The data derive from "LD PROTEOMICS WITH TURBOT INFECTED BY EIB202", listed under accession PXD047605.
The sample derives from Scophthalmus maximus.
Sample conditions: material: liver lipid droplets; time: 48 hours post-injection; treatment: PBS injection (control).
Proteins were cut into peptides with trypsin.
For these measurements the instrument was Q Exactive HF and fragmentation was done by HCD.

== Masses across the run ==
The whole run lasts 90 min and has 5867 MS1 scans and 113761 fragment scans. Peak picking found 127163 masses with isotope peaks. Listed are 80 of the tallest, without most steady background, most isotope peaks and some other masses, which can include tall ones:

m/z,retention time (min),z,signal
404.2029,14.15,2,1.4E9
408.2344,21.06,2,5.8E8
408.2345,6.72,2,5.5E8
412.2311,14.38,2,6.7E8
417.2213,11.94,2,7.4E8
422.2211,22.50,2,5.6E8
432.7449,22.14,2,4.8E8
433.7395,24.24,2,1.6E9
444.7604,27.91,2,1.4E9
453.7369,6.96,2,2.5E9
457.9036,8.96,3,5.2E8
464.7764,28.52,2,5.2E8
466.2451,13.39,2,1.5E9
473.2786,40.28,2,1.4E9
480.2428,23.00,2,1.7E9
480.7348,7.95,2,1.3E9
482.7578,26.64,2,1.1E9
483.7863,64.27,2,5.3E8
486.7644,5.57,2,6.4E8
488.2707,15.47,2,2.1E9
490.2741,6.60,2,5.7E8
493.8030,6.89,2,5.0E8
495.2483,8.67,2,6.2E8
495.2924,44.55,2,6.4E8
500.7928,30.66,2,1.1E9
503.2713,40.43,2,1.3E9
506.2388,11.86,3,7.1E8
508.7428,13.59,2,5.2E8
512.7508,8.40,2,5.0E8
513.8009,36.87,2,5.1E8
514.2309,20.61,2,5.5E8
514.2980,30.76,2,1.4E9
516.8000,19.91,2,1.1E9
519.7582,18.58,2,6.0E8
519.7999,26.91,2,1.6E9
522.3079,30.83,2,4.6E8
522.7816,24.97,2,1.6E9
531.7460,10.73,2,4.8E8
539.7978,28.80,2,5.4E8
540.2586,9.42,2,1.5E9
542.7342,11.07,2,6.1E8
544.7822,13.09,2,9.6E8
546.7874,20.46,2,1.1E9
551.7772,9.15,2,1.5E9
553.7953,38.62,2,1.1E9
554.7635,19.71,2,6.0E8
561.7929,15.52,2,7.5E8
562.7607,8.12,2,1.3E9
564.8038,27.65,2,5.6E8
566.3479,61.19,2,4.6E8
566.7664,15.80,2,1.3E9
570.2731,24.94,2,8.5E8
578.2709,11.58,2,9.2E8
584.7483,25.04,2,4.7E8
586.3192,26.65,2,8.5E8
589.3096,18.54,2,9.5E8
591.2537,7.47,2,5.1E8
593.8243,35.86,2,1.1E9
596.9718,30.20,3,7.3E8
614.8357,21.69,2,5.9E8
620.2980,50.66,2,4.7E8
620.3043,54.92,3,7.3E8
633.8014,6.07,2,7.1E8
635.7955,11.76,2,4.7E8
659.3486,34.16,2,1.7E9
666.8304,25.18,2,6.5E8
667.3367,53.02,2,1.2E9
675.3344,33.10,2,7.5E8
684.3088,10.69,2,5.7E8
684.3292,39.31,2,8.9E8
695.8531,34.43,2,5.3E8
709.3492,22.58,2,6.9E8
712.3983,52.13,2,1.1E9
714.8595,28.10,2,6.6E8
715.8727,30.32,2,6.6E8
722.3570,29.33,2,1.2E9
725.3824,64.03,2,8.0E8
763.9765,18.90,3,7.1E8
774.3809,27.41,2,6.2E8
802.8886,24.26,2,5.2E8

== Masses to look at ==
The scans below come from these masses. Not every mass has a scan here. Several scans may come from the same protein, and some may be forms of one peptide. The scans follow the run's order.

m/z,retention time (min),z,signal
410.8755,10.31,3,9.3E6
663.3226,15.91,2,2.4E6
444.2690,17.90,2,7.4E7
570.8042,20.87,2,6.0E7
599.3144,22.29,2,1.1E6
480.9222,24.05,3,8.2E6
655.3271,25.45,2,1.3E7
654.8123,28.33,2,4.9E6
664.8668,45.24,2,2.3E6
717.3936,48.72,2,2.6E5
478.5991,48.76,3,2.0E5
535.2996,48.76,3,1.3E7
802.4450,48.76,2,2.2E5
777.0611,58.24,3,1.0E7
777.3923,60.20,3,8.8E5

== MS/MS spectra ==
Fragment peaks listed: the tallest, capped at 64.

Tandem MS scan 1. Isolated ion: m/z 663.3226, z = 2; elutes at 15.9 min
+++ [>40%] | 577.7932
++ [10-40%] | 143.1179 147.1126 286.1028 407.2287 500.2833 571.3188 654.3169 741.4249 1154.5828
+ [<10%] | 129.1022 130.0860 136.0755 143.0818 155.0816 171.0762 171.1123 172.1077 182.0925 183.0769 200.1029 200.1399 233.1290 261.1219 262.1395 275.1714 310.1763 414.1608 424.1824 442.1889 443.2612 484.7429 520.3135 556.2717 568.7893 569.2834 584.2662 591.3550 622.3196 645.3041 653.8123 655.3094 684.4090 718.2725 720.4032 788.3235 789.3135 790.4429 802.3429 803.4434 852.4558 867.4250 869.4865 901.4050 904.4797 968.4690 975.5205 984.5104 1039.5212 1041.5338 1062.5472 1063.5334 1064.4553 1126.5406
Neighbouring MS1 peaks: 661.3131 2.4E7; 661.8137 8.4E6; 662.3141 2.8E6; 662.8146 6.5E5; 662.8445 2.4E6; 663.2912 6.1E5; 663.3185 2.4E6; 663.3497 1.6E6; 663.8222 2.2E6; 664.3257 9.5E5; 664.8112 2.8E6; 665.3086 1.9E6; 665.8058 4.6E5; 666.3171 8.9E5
Hits:
1. QASATM[+15.9949]EALPYK 0.99
Matched peaks:
147.1126  y1
310.1763  y2
407.2287  y3
520.3135  y4
591.3550  y5
720.4032  y6
867.4250  y7
968.4690  y8
484.7429  y8^2+
1039.5212  y9
1126.5406  y10
200.1029  b2
129.1022  y1-18
130.0860  y1-17
904.4797  y8-64
975.5205  y9-64
1062.5472  y10-64
182.0925  b2-18
183.0769  b2-17
442.1889  b5-17
718.2725  b7-17
788.3235  b8-18
789.3135  b8-17
901.4050  b9-18
172.1077  a2
654.3169  p-18^2+
136.0755  imm Y

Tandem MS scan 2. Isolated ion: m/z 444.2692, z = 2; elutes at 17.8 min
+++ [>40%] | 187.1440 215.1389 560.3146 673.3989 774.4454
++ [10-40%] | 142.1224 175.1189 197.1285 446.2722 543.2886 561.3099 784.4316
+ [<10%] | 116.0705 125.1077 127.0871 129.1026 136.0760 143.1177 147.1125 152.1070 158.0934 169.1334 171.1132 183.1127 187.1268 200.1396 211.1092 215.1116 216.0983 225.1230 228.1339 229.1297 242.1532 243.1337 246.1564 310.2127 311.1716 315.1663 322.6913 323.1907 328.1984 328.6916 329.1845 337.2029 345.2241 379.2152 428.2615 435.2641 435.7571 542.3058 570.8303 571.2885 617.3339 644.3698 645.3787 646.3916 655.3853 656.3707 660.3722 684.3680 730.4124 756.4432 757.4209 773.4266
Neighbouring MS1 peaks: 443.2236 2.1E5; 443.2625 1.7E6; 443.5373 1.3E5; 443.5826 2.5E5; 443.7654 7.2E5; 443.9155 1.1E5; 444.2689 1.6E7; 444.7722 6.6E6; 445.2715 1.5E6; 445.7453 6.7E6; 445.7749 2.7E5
Hits:
1. LTINTVAR 0.99
Matched peaks:
175.1189  y1
246.1564  y2
345.2241  y3
446.2722  y4
560.3146  y5
673.3989  y6
337.2029  y6^2+
774.4454  y7
215.1389  b2
158.0934  y1-17
229.1297  y2-17
328.1984  y3-17
428.2615  y4-18
542.3058  y5-18
543.2886  y5-17
655.3853  y6-18
656.3707  y6-17
328.6916  y6-17^2+
756.4432  y7-18
757.4209  y7-17
379.2152  y7-17^2+
197.1285  b2-18
310.2127  b3-18
187.1440  a2
435.2641  p-18^2+
435.7571  p-17^2+
143.1177  int(VA-28)
171.1132  int(VA)
200.1396  int(IN-28)
216.0983  int(NT)
228.1339  int(IN)
311.1716  int(TIN-18)
315.1663  int(NTV)
329.1845  int(TIN)

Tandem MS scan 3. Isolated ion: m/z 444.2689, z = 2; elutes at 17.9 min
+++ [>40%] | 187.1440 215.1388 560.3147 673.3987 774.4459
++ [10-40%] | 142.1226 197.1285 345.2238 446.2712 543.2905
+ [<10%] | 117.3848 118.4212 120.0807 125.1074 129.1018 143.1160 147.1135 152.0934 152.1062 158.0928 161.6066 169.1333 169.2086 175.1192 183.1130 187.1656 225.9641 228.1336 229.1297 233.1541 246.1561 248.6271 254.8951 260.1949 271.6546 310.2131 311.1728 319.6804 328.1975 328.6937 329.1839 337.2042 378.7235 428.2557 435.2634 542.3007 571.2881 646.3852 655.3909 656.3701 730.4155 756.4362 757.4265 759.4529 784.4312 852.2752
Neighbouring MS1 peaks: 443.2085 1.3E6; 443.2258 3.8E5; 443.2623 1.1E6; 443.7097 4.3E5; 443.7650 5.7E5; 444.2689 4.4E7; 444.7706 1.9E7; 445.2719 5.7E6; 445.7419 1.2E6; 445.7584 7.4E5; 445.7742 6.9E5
Same precursor as scan 2 and at about the same time. Recurring here: scan 2's y1, y2, y3, y4, y5, y6, y6^2+ and y7.
Hits:
1. LTINTVAR 0.99
Matched peaks:
175.1192  y1
246.1561  y2
345.2238  y3
446.2712  y4
560.3147  y5
673.3987  y6
337.2042  y6^2+
774.4459  y7
215.1388  b2
158.0928  y1-17
229.1297  y2-17
328.1975  y3-17
542.3007  y5-18
543.2905  y5-17
271.6546  y5-18^2+
655.3909  y6-18
656.3701  y6-17
328.6937  y6-17^2+
756.4362  y7-18
757.4265  y7-17
378.7235  y7-18^2+
197.1285  b2-18
310.2131  b3-18
187.1440  a2
435.2634  p-18^2+
228.1336  int(IN)
311.1728  int(TIN-18)
329.1839  int(TIN)

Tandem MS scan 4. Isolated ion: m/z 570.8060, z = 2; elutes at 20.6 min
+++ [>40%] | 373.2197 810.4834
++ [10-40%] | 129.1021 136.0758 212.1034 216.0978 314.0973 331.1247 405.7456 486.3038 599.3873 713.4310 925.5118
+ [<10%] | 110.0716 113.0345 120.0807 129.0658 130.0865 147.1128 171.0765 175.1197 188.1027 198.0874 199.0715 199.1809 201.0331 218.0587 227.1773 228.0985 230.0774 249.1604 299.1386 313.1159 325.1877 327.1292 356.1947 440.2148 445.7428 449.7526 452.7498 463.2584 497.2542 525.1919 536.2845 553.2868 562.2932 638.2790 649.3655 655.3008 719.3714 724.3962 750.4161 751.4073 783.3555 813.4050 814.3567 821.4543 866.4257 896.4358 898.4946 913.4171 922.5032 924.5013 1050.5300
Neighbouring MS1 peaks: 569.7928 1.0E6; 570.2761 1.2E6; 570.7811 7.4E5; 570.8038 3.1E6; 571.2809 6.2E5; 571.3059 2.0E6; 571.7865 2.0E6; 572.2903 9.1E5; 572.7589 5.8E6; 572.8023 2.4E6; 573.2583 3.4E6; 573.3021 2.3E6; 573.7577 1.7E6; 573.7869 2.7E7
Hits:
1. TNDPNILPTR 0.99
Matched peaks:
175.1197  y1
373.2197  y3
486.3038  y4
599.3873  y5
713.4310  y6
810.4834  y7
405.7456  y7^2+
925.5118  y8
463.2584  y8^2+
216.0978  b2
331.1247  b3
655.3008  b6
356.1947  y3-17
198.0874  b2-18
199.0715  b2-17
313.1159  b3-18
314.0973  b3-17
525.1919  b5-17
638.2790  b6-17
188.1027  a2
562.2932  p-17^2+
199.1809  int(IL-28)
212.1034  int(PN)
227.1773  int(IL)
230.0774  int(ND)
325.1877  int(PNI)
327.1292  int(NDP)
440.2148  int(DPNI)
Likely interfering peptide: GC[+57.0215]TATLGNFAK, 2+, precursor 570.28. Ions: y1 147.1128, b2 218.0587, y5 536.2845, y6 649.3655, y7 750.4161, y8 821.4543, y9 922.5032

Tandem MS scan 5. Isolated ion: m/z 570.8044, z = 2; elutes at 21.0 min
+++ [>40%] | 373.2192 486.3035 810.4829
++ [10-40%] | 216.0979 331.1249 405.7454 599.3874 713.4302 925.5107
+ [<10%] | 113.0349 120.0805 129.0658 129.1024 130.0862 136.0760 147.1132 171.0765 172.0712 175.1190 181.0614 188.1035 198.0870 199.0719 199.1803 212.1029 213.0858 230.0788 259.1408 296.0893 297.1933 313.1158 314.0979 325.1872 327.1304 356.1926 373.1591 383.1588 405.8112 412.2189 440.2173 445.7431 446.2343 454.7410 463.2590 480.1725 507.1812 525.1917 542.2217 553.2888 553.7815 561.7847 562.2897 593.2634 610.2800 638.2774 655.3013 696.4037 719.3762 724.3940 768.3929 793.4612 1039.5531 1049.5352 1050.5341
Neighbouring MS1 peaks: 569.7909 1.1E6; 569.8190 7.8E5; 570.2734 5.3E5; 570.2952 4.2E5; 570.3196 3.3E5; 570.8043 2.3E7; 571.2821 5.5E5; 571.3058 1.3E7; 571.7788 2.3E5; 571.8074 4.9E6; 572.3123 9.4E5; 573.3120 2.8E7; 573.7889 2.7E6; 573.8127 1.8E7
The same precursor as scan 4 and at about the same time. Recurring here: that scan's y3, y4, y5, y6, y7, y7^2+, y8 and y8^2+.
Hits:
1. TNDPNILPTR 0.99
Matched peaks:
175.1190  y1
373.2192  y3
486.3035  y4
599.3874  y5
713.4302  y6
810.4829  y7
405.7454  y7^2+
925.5107  y8
463.2590  y8^2+
1039.5531  y9
216.0979  b2
331.1249  b3
542.2217  b5
655.3013  b6
768.3929  b7
259.1408  y2-17
356.1926  y3-17
696.4037  y6-17
793.4612  y7-17
454.7410  y8-17^2+
198.0870  b2-18
199.0719  b2-17
313.1158  b3-18
314.0979  b3-17
525.1917  b5-17
638.2774  b6-17
188.1035  a2
562.2897  p-17^2+
212.1029  int(PN)
213.0858  int(DP)
230.0788  int(ND)
325.1872  int(PNI)
327.1304  int(NDP)
440.2173  int(DPNI)

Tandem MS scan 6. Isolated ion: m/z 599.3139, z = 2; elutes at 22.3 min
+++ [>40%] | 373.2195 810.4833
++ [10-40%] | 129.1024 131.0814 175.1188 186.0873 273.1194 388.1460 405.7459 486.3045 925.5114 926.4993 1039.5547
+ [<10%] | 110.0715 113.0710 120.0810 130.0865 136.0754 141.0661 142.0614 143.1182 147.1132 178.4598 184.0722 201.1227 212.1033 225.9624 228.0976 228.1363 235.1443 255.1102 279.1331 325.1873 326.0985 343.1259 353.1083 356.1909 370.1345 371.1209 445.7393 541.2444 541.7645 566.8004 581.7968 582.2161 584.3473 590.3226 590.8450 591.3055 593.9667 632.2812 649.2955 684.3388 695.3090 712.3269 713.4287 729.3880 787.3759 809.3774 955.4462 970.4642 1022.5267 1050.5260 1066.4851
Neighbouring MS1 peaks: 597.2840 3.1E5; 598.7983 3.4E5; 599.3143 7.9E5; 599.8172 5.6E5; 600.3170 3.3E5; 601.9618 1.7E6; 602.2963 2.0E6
Relative to scan 4, the neutral mass is about 57.02 Da heavier. Shared peaks include that scan's y1, y3, y4, y6, y7, y7^2+ and y8. Moved by the same mass: that scan's b2 to 273.1194, b3 to 388.1460, b6 to 712.3269.
Hits:
1. [+57.0215]-TNDPNILPTR 0.75
Matched peaks:
175.1188  y1
373.2195  y3
486.3045  y4
713.4287  y6
810.4833  y7
405.7459  y7^2+
925.5114  y8
1039.5547  y9
273.1194  b2
388.1460  b3
712.3269  b6
356.1909  y3-17
1022.5267  y9-17
255.1102  b2-18
370.1345  b3-18
371.1209  b3-17
582.2161  b5-17
131.0814  a1
212.1033  int(PN)
228.1363  int(NI)
325.1873  int(PNI)

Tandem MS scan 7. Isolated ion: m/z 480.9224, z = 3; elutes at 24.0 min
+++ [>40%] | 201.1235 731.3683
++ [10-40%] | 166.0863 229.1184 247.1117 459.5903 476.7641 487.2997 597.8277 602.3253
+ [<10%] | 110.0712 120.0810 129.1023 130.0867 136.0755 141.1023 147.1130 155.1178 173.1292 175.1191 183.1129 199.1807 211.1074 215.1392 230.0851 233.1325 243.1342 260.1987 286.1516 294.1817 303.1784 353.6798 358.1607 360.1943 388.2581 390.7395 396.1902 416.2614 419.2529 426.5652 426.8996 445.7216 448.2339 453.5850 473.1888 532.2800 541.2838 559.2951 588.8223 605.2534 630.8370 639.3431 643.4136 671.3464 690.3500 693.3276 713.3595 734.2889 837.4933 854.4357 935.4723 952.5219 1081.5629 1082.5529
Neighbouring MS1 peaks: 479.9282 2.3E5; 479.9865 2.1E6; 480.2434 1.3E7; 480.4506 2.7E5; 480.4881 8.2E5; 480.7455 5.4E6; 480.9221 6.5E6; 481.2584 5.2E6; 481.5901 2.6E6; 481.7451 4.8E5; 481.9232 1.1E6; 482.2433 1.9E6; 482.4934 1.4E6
Hits:
1. VM[+15.9949]IEN[+0.9840]GHGVVQLK 0.99
Matched peaks:
147.1130  y1
260.1987  y2
388.2581  y3
643.4136  y6
390.7395  y7^2+
837.4933  y8
419.2529  y8^2+
952.5219  y9
476.7641  y9^2+
1081.5629  y10
541.2838  y10^2+
597.8277  y11^2+
671.3464  y12^2+
247.1117  b2
360.1943  b3
129.1023  y1-18
130.0867  y1-17
532.2800  y10-18^2+
588.8223  y11-18^2+
639.3431  y12-64^2+
183.1129  b2-64
459.5903  p-64^3+
358.1607  int(IEN[+0.9840])
110.0712  imm H

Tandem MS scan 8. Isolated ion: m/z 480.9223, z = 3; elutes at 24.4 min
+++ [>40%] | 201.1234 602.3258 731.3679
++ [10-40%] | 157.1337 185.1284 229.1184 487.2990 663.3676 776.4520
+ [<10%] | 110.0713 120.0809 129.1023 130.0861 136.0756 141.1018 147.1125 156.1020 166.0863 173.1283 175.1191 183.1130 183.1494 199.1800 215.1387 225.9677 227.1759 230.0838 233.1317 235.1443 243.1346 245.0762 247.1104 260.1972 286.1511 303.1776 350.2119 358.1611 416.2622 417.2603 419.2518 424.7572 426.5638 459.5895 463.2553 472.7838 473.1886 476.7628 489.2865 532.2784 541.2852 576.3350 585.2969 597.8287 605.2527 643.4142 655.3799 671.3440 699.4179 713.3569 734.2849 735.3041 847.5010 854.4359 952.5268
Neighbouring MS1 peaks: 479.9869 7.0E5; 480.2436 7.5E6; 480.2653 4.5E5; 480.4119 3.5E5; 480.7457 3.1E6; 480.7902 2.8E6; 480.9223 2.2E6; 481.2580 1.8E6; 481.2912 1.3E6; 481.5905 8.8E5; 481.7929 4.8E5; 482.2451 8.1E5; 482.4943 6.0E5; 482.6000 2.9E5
The same precursor as scan 7 and at about the same time. The peaks in common include that scan's y2, y6, y8^2+, y9, y9^2+, y10^2+, y11^2+ and y12^2+.
Hits:
1. VM[+15.9949]IEN[+0.9840]GHGVVQLK 0.90
Matched peaks:
147.1125  y1
260.1972  y2
643.4142  y6
419.2518  y8^2+
952.5268  y9
476.7628  y9^2+
541.2852  y10^2+
597.8287  y11^2+
671.3440  y12^2+
247.1104  b2
129.1023  y1-18
130.0861  y1-17
532.2784  y10-18^2+
183.1130  b2-64
459.5895  p-64^3+
110.0713  imm H

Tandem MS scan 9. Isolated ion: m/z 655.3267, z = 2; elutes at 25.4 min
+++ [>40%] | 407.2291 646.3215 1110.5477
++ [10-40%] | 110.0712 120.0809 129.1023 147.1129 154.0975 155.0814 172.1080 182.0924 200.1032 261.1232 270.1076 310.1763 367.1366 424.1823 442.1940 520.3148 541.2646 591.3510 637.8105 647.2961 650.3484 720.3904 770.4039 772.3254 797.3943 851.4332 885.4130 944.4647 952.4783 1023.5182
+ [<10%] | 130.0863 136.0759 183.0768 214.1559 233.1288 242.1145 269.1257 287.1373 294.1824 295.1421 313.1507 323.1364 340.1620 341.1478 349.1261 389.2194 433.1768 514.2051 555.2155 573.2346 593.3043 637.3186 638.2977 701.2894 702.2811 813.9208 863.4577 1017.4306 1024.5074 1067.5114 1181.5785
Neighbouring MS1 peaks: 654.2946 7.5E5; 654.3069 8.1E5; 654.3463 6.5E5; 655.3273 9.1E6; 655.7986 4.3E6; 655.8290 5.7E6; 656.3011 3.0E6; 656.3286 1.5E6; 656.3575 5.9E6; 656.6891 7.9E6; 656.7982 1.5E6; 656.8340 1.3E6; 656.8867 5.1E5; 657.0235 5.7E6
Against scan 1, the neutral mass is about 15.99 Da lighter. The peaks in common include that scan's b2, y1, y2, y3, y4, y5 and y6. Shifted by that mass: scan 1's y7 to 851.4332, y8 to 952.4783, y9 to 1023.5182, y10 to 1110.5477.
Hits:
1. QASATMEALPYK 0.99
Matched peaks:
147.1129  y1
310.1763  y2
407.2291  y3
520.3148  y4
591.3510  y5
720.3904  y6
851.4332  y7
952.4783  y8
1023.5182  y9
1110.5477  y10
1181.5785  y11
200.1032  b2
287.1373  b3
129.1023  y1-18
130.0863  y1-17
389.2194  y3-18
182.0924  b2-18
183.0768  b2-17
269.1257  b3-18
270.1076  b3-17
340.1620  b4-18
341.1478  b4-17
442.1940  b5-17
573.2346  b6-17
701.2894  b7-18
702.2811  b7-17
772.3254  b8-18
885.4130  b9-18
172.1080  a2
646.3215  p-18^2+
233.1288  int(PY-28)
261.1232  int(PY)
433.1768  int(ATME)
136.0759  imm Y

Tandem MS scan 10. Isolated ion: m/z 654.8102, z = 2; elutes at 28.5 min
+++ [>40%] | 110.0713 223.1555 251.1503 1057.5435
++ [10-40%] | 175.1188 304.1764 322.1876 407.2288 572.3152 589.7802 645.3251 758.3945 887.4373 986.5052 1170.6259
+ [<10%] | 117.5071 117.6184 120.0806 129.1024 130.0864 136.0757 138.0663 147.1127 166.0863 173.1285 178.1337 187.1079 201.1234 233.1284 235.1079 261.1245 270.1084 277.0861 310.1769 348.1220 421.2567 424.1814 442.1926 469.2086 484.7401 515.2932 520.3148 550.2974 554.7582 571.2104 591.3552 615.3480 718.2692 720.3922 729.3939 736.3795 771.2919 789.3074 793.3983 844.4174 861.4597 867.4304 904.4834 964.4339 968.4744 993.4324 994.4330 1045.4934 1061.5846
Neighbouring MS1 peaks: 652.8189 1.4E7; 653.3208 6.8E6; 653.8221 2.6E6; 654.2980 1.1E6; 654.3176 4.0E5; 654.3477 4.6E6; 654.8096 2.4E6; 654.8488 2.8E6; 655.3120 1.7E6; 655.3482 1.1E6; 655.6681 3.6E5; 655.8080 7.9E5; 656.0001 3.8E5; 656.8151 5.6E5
Against scan 1, this peptide measures about 17.02 Da lighter. Shared peaks include scan 1's y2, y3, y4, y5, y6, y7, y8 and y8^2+.
Hits:
1. [-17.0265]-QASATM[+15.9949]EALPYK 0.99
Matched peaks:
147.1127  y1
310.1769  y2
407.2288  y3
520.3148  y4
591.3552  y5
720.3922  y6
867.4304  y7
968.4744  y8
484.7401  y8^2+
270.1084  b3
442.1926  b5
718.2692  b7
789.3074  b8
129.1024  y1-18
130.0864  y1-17
904.4834  y8-64
424.1814  b5-18
771.2919  b8-18
136.0757  imm Y
Likely interfering peptide: HLAVEWGPSGVR, 2+, precursor 654.35. Ions: y1 175.1188, b2 251.1503, b3 322.1876, b4 421.2567, y5 515.2932, b5 550.2974, y6 572.3152, b6 736.3795, y7 758.3945, b7 793.3983, y8 887.4373, y9 986.5052, y10 1057.5435, y11 1170.6259

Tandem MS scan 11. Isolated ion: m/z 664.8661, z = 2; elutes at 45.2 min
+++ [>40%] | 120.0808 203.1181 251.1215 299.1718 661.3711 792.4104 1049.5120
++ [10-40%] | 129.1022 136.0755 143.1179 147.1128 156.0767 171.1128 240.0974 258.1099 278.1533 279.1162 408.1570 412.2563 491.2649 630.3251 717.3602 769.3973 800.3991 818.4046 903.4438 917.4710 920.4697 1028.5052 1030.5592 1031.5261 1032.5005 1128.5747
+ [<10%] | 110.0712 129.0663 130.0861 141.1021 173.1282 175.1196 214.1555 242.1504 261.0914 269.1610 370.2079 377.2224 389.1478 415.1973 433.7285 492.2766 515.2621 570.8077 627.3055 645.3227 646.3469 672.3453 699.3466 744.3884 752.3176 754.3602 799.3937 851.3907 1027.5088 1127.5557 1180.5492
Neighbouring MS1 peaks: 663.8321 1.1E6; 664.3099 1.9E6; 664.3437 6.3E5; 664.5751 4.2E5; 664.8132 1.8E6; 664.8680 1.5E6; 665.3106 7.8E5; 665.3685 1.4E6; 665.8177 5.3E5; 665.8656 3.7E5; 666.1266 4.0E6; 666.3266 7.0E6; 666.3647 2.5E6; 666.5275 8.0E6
Hits:
1. GIQIVTSPYTIH 0.99
Matched peaks:
156.0767  y1
269.1610  y2
370.2079  y3
630.3251  y5
717.3602  y6
818.4046  y7
917.4710  y8
1030.5592  y9
171.1128  b2
299.1718  b3
412.2563  b4
515.2621  y4-18
699.3466  y6-18
800.3991  y7-18
570.8077  y10-18^2+
143.1179  a2
110.0712  imm H
136.0755  imm Y

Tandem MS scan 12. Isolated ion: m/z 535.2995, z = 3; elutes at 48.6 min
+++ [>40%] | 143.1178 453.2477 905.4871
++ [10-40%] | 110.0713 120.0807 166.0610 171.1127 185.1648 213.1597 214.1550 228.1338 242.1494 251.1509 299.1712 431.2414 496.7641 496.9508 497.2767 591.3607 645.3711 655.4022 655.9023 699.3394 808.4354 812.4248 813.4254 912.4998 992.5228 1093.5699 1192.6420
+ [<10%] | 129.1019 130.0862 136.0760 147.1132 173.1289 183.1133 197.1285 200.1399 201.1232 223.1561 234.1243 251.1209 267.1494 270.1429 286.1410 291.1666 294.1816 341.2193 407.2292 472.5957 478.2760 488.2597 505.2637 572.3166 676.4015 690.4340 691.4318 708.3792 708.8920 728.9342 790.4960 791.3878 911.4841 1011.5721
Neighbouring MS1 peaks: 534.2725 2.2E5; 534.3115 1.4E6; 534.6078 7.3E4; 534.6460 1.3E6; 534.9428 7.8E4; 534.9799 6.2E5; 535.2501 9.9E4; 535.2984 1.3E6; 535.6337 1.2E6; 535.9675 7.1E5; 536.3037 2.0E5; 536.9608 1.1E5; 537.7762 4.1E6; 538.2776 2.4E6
Against scan 11, this peptide measures about 275.16 Da heavier. The peaks in common include that scan's b2 and b3. Moved by the same mass: scan 11's y1 to 431.2414 (y3 here), y3 to 645.3711 (y5 here), y5 to 905.4871 (y7 here), y6 to 992.5228 (y8 here), y7 to 1093.5699 (y9 here).
Hits:
1. GIQIVTSPYTIHFK 0.99
Matched peaks:
147.1132  y1
294.1816  y2
431.2414  y3
645.3711  y5
808.4354  y6
905.4871  y7
453.2477  y7^2+
992.5228  y8
496.7641  y8^2+
1093.5699  y9
1192.6420  y10
171.1127  b2
299.1712  b3
129.1019  y1-18
130.0862  y1-17
143.1178  a2
173.1289  int(VT-28)
183.1133  int(VT-18)
185.1648  int(IV-28)
201.1232  int(VT)
213.1597  int(IV)
214.1550  int(IQ-28)
223.1561  int(IH-28)
242.1494  int(IQ)
251.1509  int(IH)
286.1410  int(TSP)
341.2193  int(QIV)
110.0713  imm H
120.0807  imm F
136.0760  imm Y

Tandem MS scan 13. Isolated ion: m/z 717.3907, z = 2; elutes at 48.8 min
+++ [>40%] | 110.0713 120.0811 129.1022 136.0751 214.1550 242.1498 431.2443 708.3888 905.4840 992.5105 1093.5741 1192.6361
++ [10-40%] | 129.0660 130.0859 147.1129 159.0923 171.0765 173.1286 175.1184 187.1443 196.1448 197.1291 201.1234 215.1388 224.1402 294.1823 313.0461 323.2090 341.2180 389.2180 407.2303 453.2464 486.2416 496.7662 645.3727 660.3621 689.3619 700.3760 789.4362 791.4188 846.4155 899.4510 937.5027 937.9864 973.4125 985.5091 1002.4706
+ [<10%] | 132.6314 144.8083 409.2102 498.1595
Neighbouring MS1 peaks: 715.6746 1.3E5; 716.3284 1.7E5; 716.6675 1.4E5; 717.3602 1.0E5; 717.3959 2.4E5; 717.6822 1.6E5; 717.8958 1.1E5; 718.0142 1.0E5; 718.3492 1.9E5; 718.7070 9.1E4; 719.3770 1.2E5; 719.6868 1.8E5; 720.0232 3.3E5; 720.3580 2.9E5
Relative to scan 12, the neutral mass is about 170.11 Da lighter. Shared peaks include that scan's y3, y5, y7, y7^2+, y8, y8^2+, y9 and y10.
Hits:
1. QIVTSPYTIHFK 0.99
Matched peaks:
147.1129  y1
294.1823  y2
431.2443  y3
645.3727  y5
905.4840  y7
453.2464  y7^2+
992.5105  y8
496.7662  y8^2+
1093.5741  y9
1192.6361  y10
242.1498  b2
341.2180  b3
129.1022  y1-18
130.0859  y1-17
791.4188  y6-17
224.1402  b2-18
323.2090  b3-18
214.1550  a2
708.3888  p-18^2+
173.1286  int(VT-28)
187.1443  int(TI-28)
197.1291  int(TI-18)
201.1234  int(VT)
215.1388  int(TI)
110.0713  imm H
120.0811  imm F
136.0751  imm Y

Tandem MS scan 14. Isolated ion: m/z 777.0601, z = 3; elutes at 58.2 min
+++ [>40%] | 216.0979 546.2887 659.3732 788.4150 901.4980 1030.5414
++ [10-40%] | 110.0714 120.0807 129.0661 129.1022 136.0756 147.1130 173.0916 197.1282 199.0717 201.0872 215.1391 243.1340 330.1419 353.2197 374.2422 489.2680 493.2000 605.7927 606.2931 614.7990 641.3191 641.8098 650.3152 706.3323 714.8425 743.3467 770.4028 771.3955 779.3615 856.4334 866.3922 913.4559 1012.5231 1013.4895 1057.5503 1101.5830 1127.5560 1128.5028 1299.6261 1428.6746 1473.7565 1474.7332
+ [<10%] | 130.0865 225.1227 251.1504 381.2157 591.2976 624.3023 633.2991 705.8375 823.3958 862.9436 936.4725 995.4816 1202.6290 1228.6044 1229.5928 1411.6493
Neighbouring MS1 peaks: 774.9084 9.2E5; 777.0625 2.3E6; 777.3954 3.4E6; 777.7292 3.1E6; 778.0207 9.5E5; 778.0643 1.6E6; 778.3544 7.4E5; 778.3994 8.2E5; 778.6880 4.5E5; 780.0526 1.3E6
Hits:
1. TNNYIHIGVDTAELELGDNLK 0.99
Matched peaks:
147.1130  y1
374.2422  y3
489.2680  y4
546.2887  y5
659.3732  y6
788.4150  y7
901.4980  y8
1030.5414  y9
1101.5830  y10
1202.6290  y11
1473.7565  y14
1057.5503  y19^2+
216.0979  b2
330.1419  b3
493.2000  b4
606.2931  b5
743.3467  b6
856.4334  b7
913.4559  b8
1012.5231  b9
1127.5560  b10
1228.6044  b11
614.7990  b11^2+
1299.6261  b12
650.3152  b12^2+
1428.6746  b13
714.8425  b13^2+
771.3955  b14^2+
129.1022  y1-18
130.0865  y1-17
770.4028  y7-18
199.0717  b2-17
995.4816  b9-17
605.7927  b11-18^2+
641.3191  b12-18^2+
641.8098  b12-17^2+
1411.6493  b13-17
705.8375  b13-18^2+
706.3323  b13-17^2+
173.0916  int(TA)
201.0872  int(AE)
215.1391  int(EL-28)
225.1227  int(EL-18)
243.1340  int(EL)
251.1504  int(IH)
110.0714  imm H
136.0756  imm Y

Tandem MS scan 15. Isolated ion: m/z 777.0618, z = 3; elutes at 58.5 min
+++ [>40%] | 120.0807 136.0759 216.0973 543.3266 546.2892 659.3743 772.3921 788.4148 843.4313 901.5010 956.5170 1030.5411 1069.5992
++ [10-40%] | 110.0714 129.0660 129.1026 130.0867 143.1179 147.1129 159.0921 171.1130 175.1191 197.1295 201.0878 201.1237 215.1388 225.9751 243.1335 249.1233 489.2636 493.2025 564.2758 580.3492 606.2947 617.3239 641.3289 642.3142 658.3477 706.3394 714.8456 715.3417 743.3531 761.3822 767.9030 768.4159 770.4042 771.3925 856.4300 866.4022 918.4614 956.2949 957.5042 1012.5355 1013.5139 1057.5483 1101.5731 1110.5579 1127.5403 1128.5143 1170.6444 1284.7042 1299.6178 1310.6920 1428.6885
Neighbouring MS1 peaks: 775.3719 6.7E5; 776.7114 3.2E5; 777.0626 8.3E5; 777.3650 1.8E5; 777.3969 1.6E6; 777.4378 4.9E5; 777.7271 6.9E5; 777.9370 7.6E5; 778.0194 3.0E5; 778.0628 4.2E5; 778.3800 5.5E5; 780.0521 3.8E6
Same precursor as scan 14 and at about the same time. The peaks in common include that scan's y4, y5, y6, y7, y8, y9, y10 and y19^2+.
Hits:
1. TNNYIHIGVDTAELELGDNLK 0.99
Matched peaks:
147.1129  y1
489.2636  y4
546.2892  y5
659.3743  y6
788.4148  y7
901.5010  y8
1030.5411  y9
1101.5731  y10
1057.5483  y19^2+
216.0973  b2
493.2025  b4
606.2947  b5
743.3531  b6
856.4300  b7
1012.5355  b9
1127.5403  b10
564.2758  b10^2+
1299.6178  b12
1428.6885  b13
714.8456  b13^2+
771.3925  b14^2+
129.1026  y1-18
130.0867  y1-17
770.4042  y7-18
1013.5139  y9-17
706.3394  b13-17^2+
143.1179  int(IG-28)
171.1130  int(IG)
201.0878  int(AE)
215.1388  int(EL-28)
243.1335  int(EL)
110.0714  imm H
136.0759  imm Y
715.3417  b13^2+ M+1

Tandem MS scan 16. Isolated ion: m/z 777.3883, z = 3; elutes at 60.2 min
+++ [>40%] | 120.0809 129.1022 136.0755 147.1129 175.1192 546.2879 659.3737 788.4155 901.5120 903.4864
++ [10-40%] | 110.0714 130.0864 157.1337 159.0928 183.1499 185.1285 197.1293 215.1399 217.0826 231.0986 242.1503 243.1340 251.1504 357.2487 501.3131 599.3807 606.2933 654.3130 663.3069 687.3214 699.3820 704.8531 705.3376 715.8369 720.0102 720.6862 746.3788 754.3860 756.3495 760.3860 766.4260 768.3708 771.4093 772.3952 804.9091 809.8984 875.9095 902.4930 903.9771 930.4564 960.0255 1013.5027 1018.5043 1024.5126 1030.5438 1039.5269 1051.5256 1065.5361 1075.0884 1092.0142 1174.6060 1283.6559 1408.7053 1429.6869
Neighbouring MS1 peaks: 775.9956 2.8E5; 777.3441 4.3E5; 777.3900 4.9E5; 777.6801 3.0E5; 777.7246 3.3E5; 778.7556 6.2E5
Relative to scan 15, the neutral mass is about 0.98 Da heavier. Recurring here: that scan's y1, y5, y6, y7 and y9. Moved by the same mass: that scan's b2 to 217.0826, b9 to 1013.5027.
Hits:
1. TN[+0.9840]NYIHIGVDTAELELGDNLK 0.85
Matched peaks:
147.1129  y1
546.2879  y5
659.3737  y6
788.4155  y7
1030.5438  y9
217.0826  b2
1013.5027  b9
129.1022  y1-18
130.0864  y1-17
606.2933  b11-18^2+
110.0714  imm H
136.0755  imm Y

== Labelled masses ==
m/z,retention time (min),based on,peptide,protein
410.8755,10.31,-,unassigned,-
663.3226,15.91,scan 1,QASATM[+15.9949]EALPYK,Complement component C3 isoform 3 (A0A2U9BPE7)
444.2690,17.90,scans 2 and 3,LTINTVAR,Complement component C3 isoform 3 (A0A2U9BPE7)
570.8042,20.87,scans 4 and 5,TNDPNILPTR,Complement component C3 isoform 3 (A0A2U9BPE7)
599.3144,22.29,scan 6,[+57.0215]-TNDPNILPTR (uncertain),"Complement component C3 isoform 3 (A0A2U9BPE7), if the peptide is right"
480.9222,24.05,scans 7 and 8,VM[+15.9949]IEN[+0.9840]GHGVVQLK,Complement component C3 isoform 3 (A0A2U9BPE7)
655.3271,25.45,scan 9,QASATMEALPYK,Complement component C3 isoform 3 (A0A2U9BPE7)
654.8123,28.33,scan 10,[-17.0265]-QASATM[+15.9949]EALPYK,Complement component C3 isoform 3 (A0A2U9BPE7)
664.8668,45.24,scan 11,GIQIVTSPYTIH,Complement component C3 isoform 3 (A0A2U9BPE7)
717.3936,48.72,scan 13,QIVTSPYTIHFK,Complement component C3 isoform 3 (A0A2U9BPE7)
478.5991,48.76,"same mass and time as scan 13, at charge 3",QIVTSPYTIHFK,Complement component C3 isoform 3 (A0A2U9BPE7)
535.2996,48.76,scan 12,GIQIVTSPYTIHFK,Complement component C3 isoform 3 (A0A2U9BPE7)
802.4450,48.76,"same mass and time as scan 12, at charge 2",GIQIVTSPYTIHFK,Complement component C3 isoform 3 (A0A2U9BPE7)
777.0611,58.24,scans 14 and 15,TNNYIHIGVDTAELELGDNLK,Complement component C3 isoform 3 (A0A2U9BPE7)
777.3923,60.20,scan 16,TN[+0.9840]NYIHIGVDTAELELGDNLK,Complement component C3 isoform 3 (A0A2U9BPE7)

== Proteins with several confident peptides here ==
- Scans 1, 2, 3, 4, 5, 7, 8, 9, 10, 11, 12, 13, 14, 15 and 16: 8 peptides of Complement component C3 isoform 3 (LOC118312169, A0A2U9BPE7). These scans cover residues 297-309, 349-362, 412-419, 429-450 and 453-473 of its 1658 residues. Scan 6 may belong here too.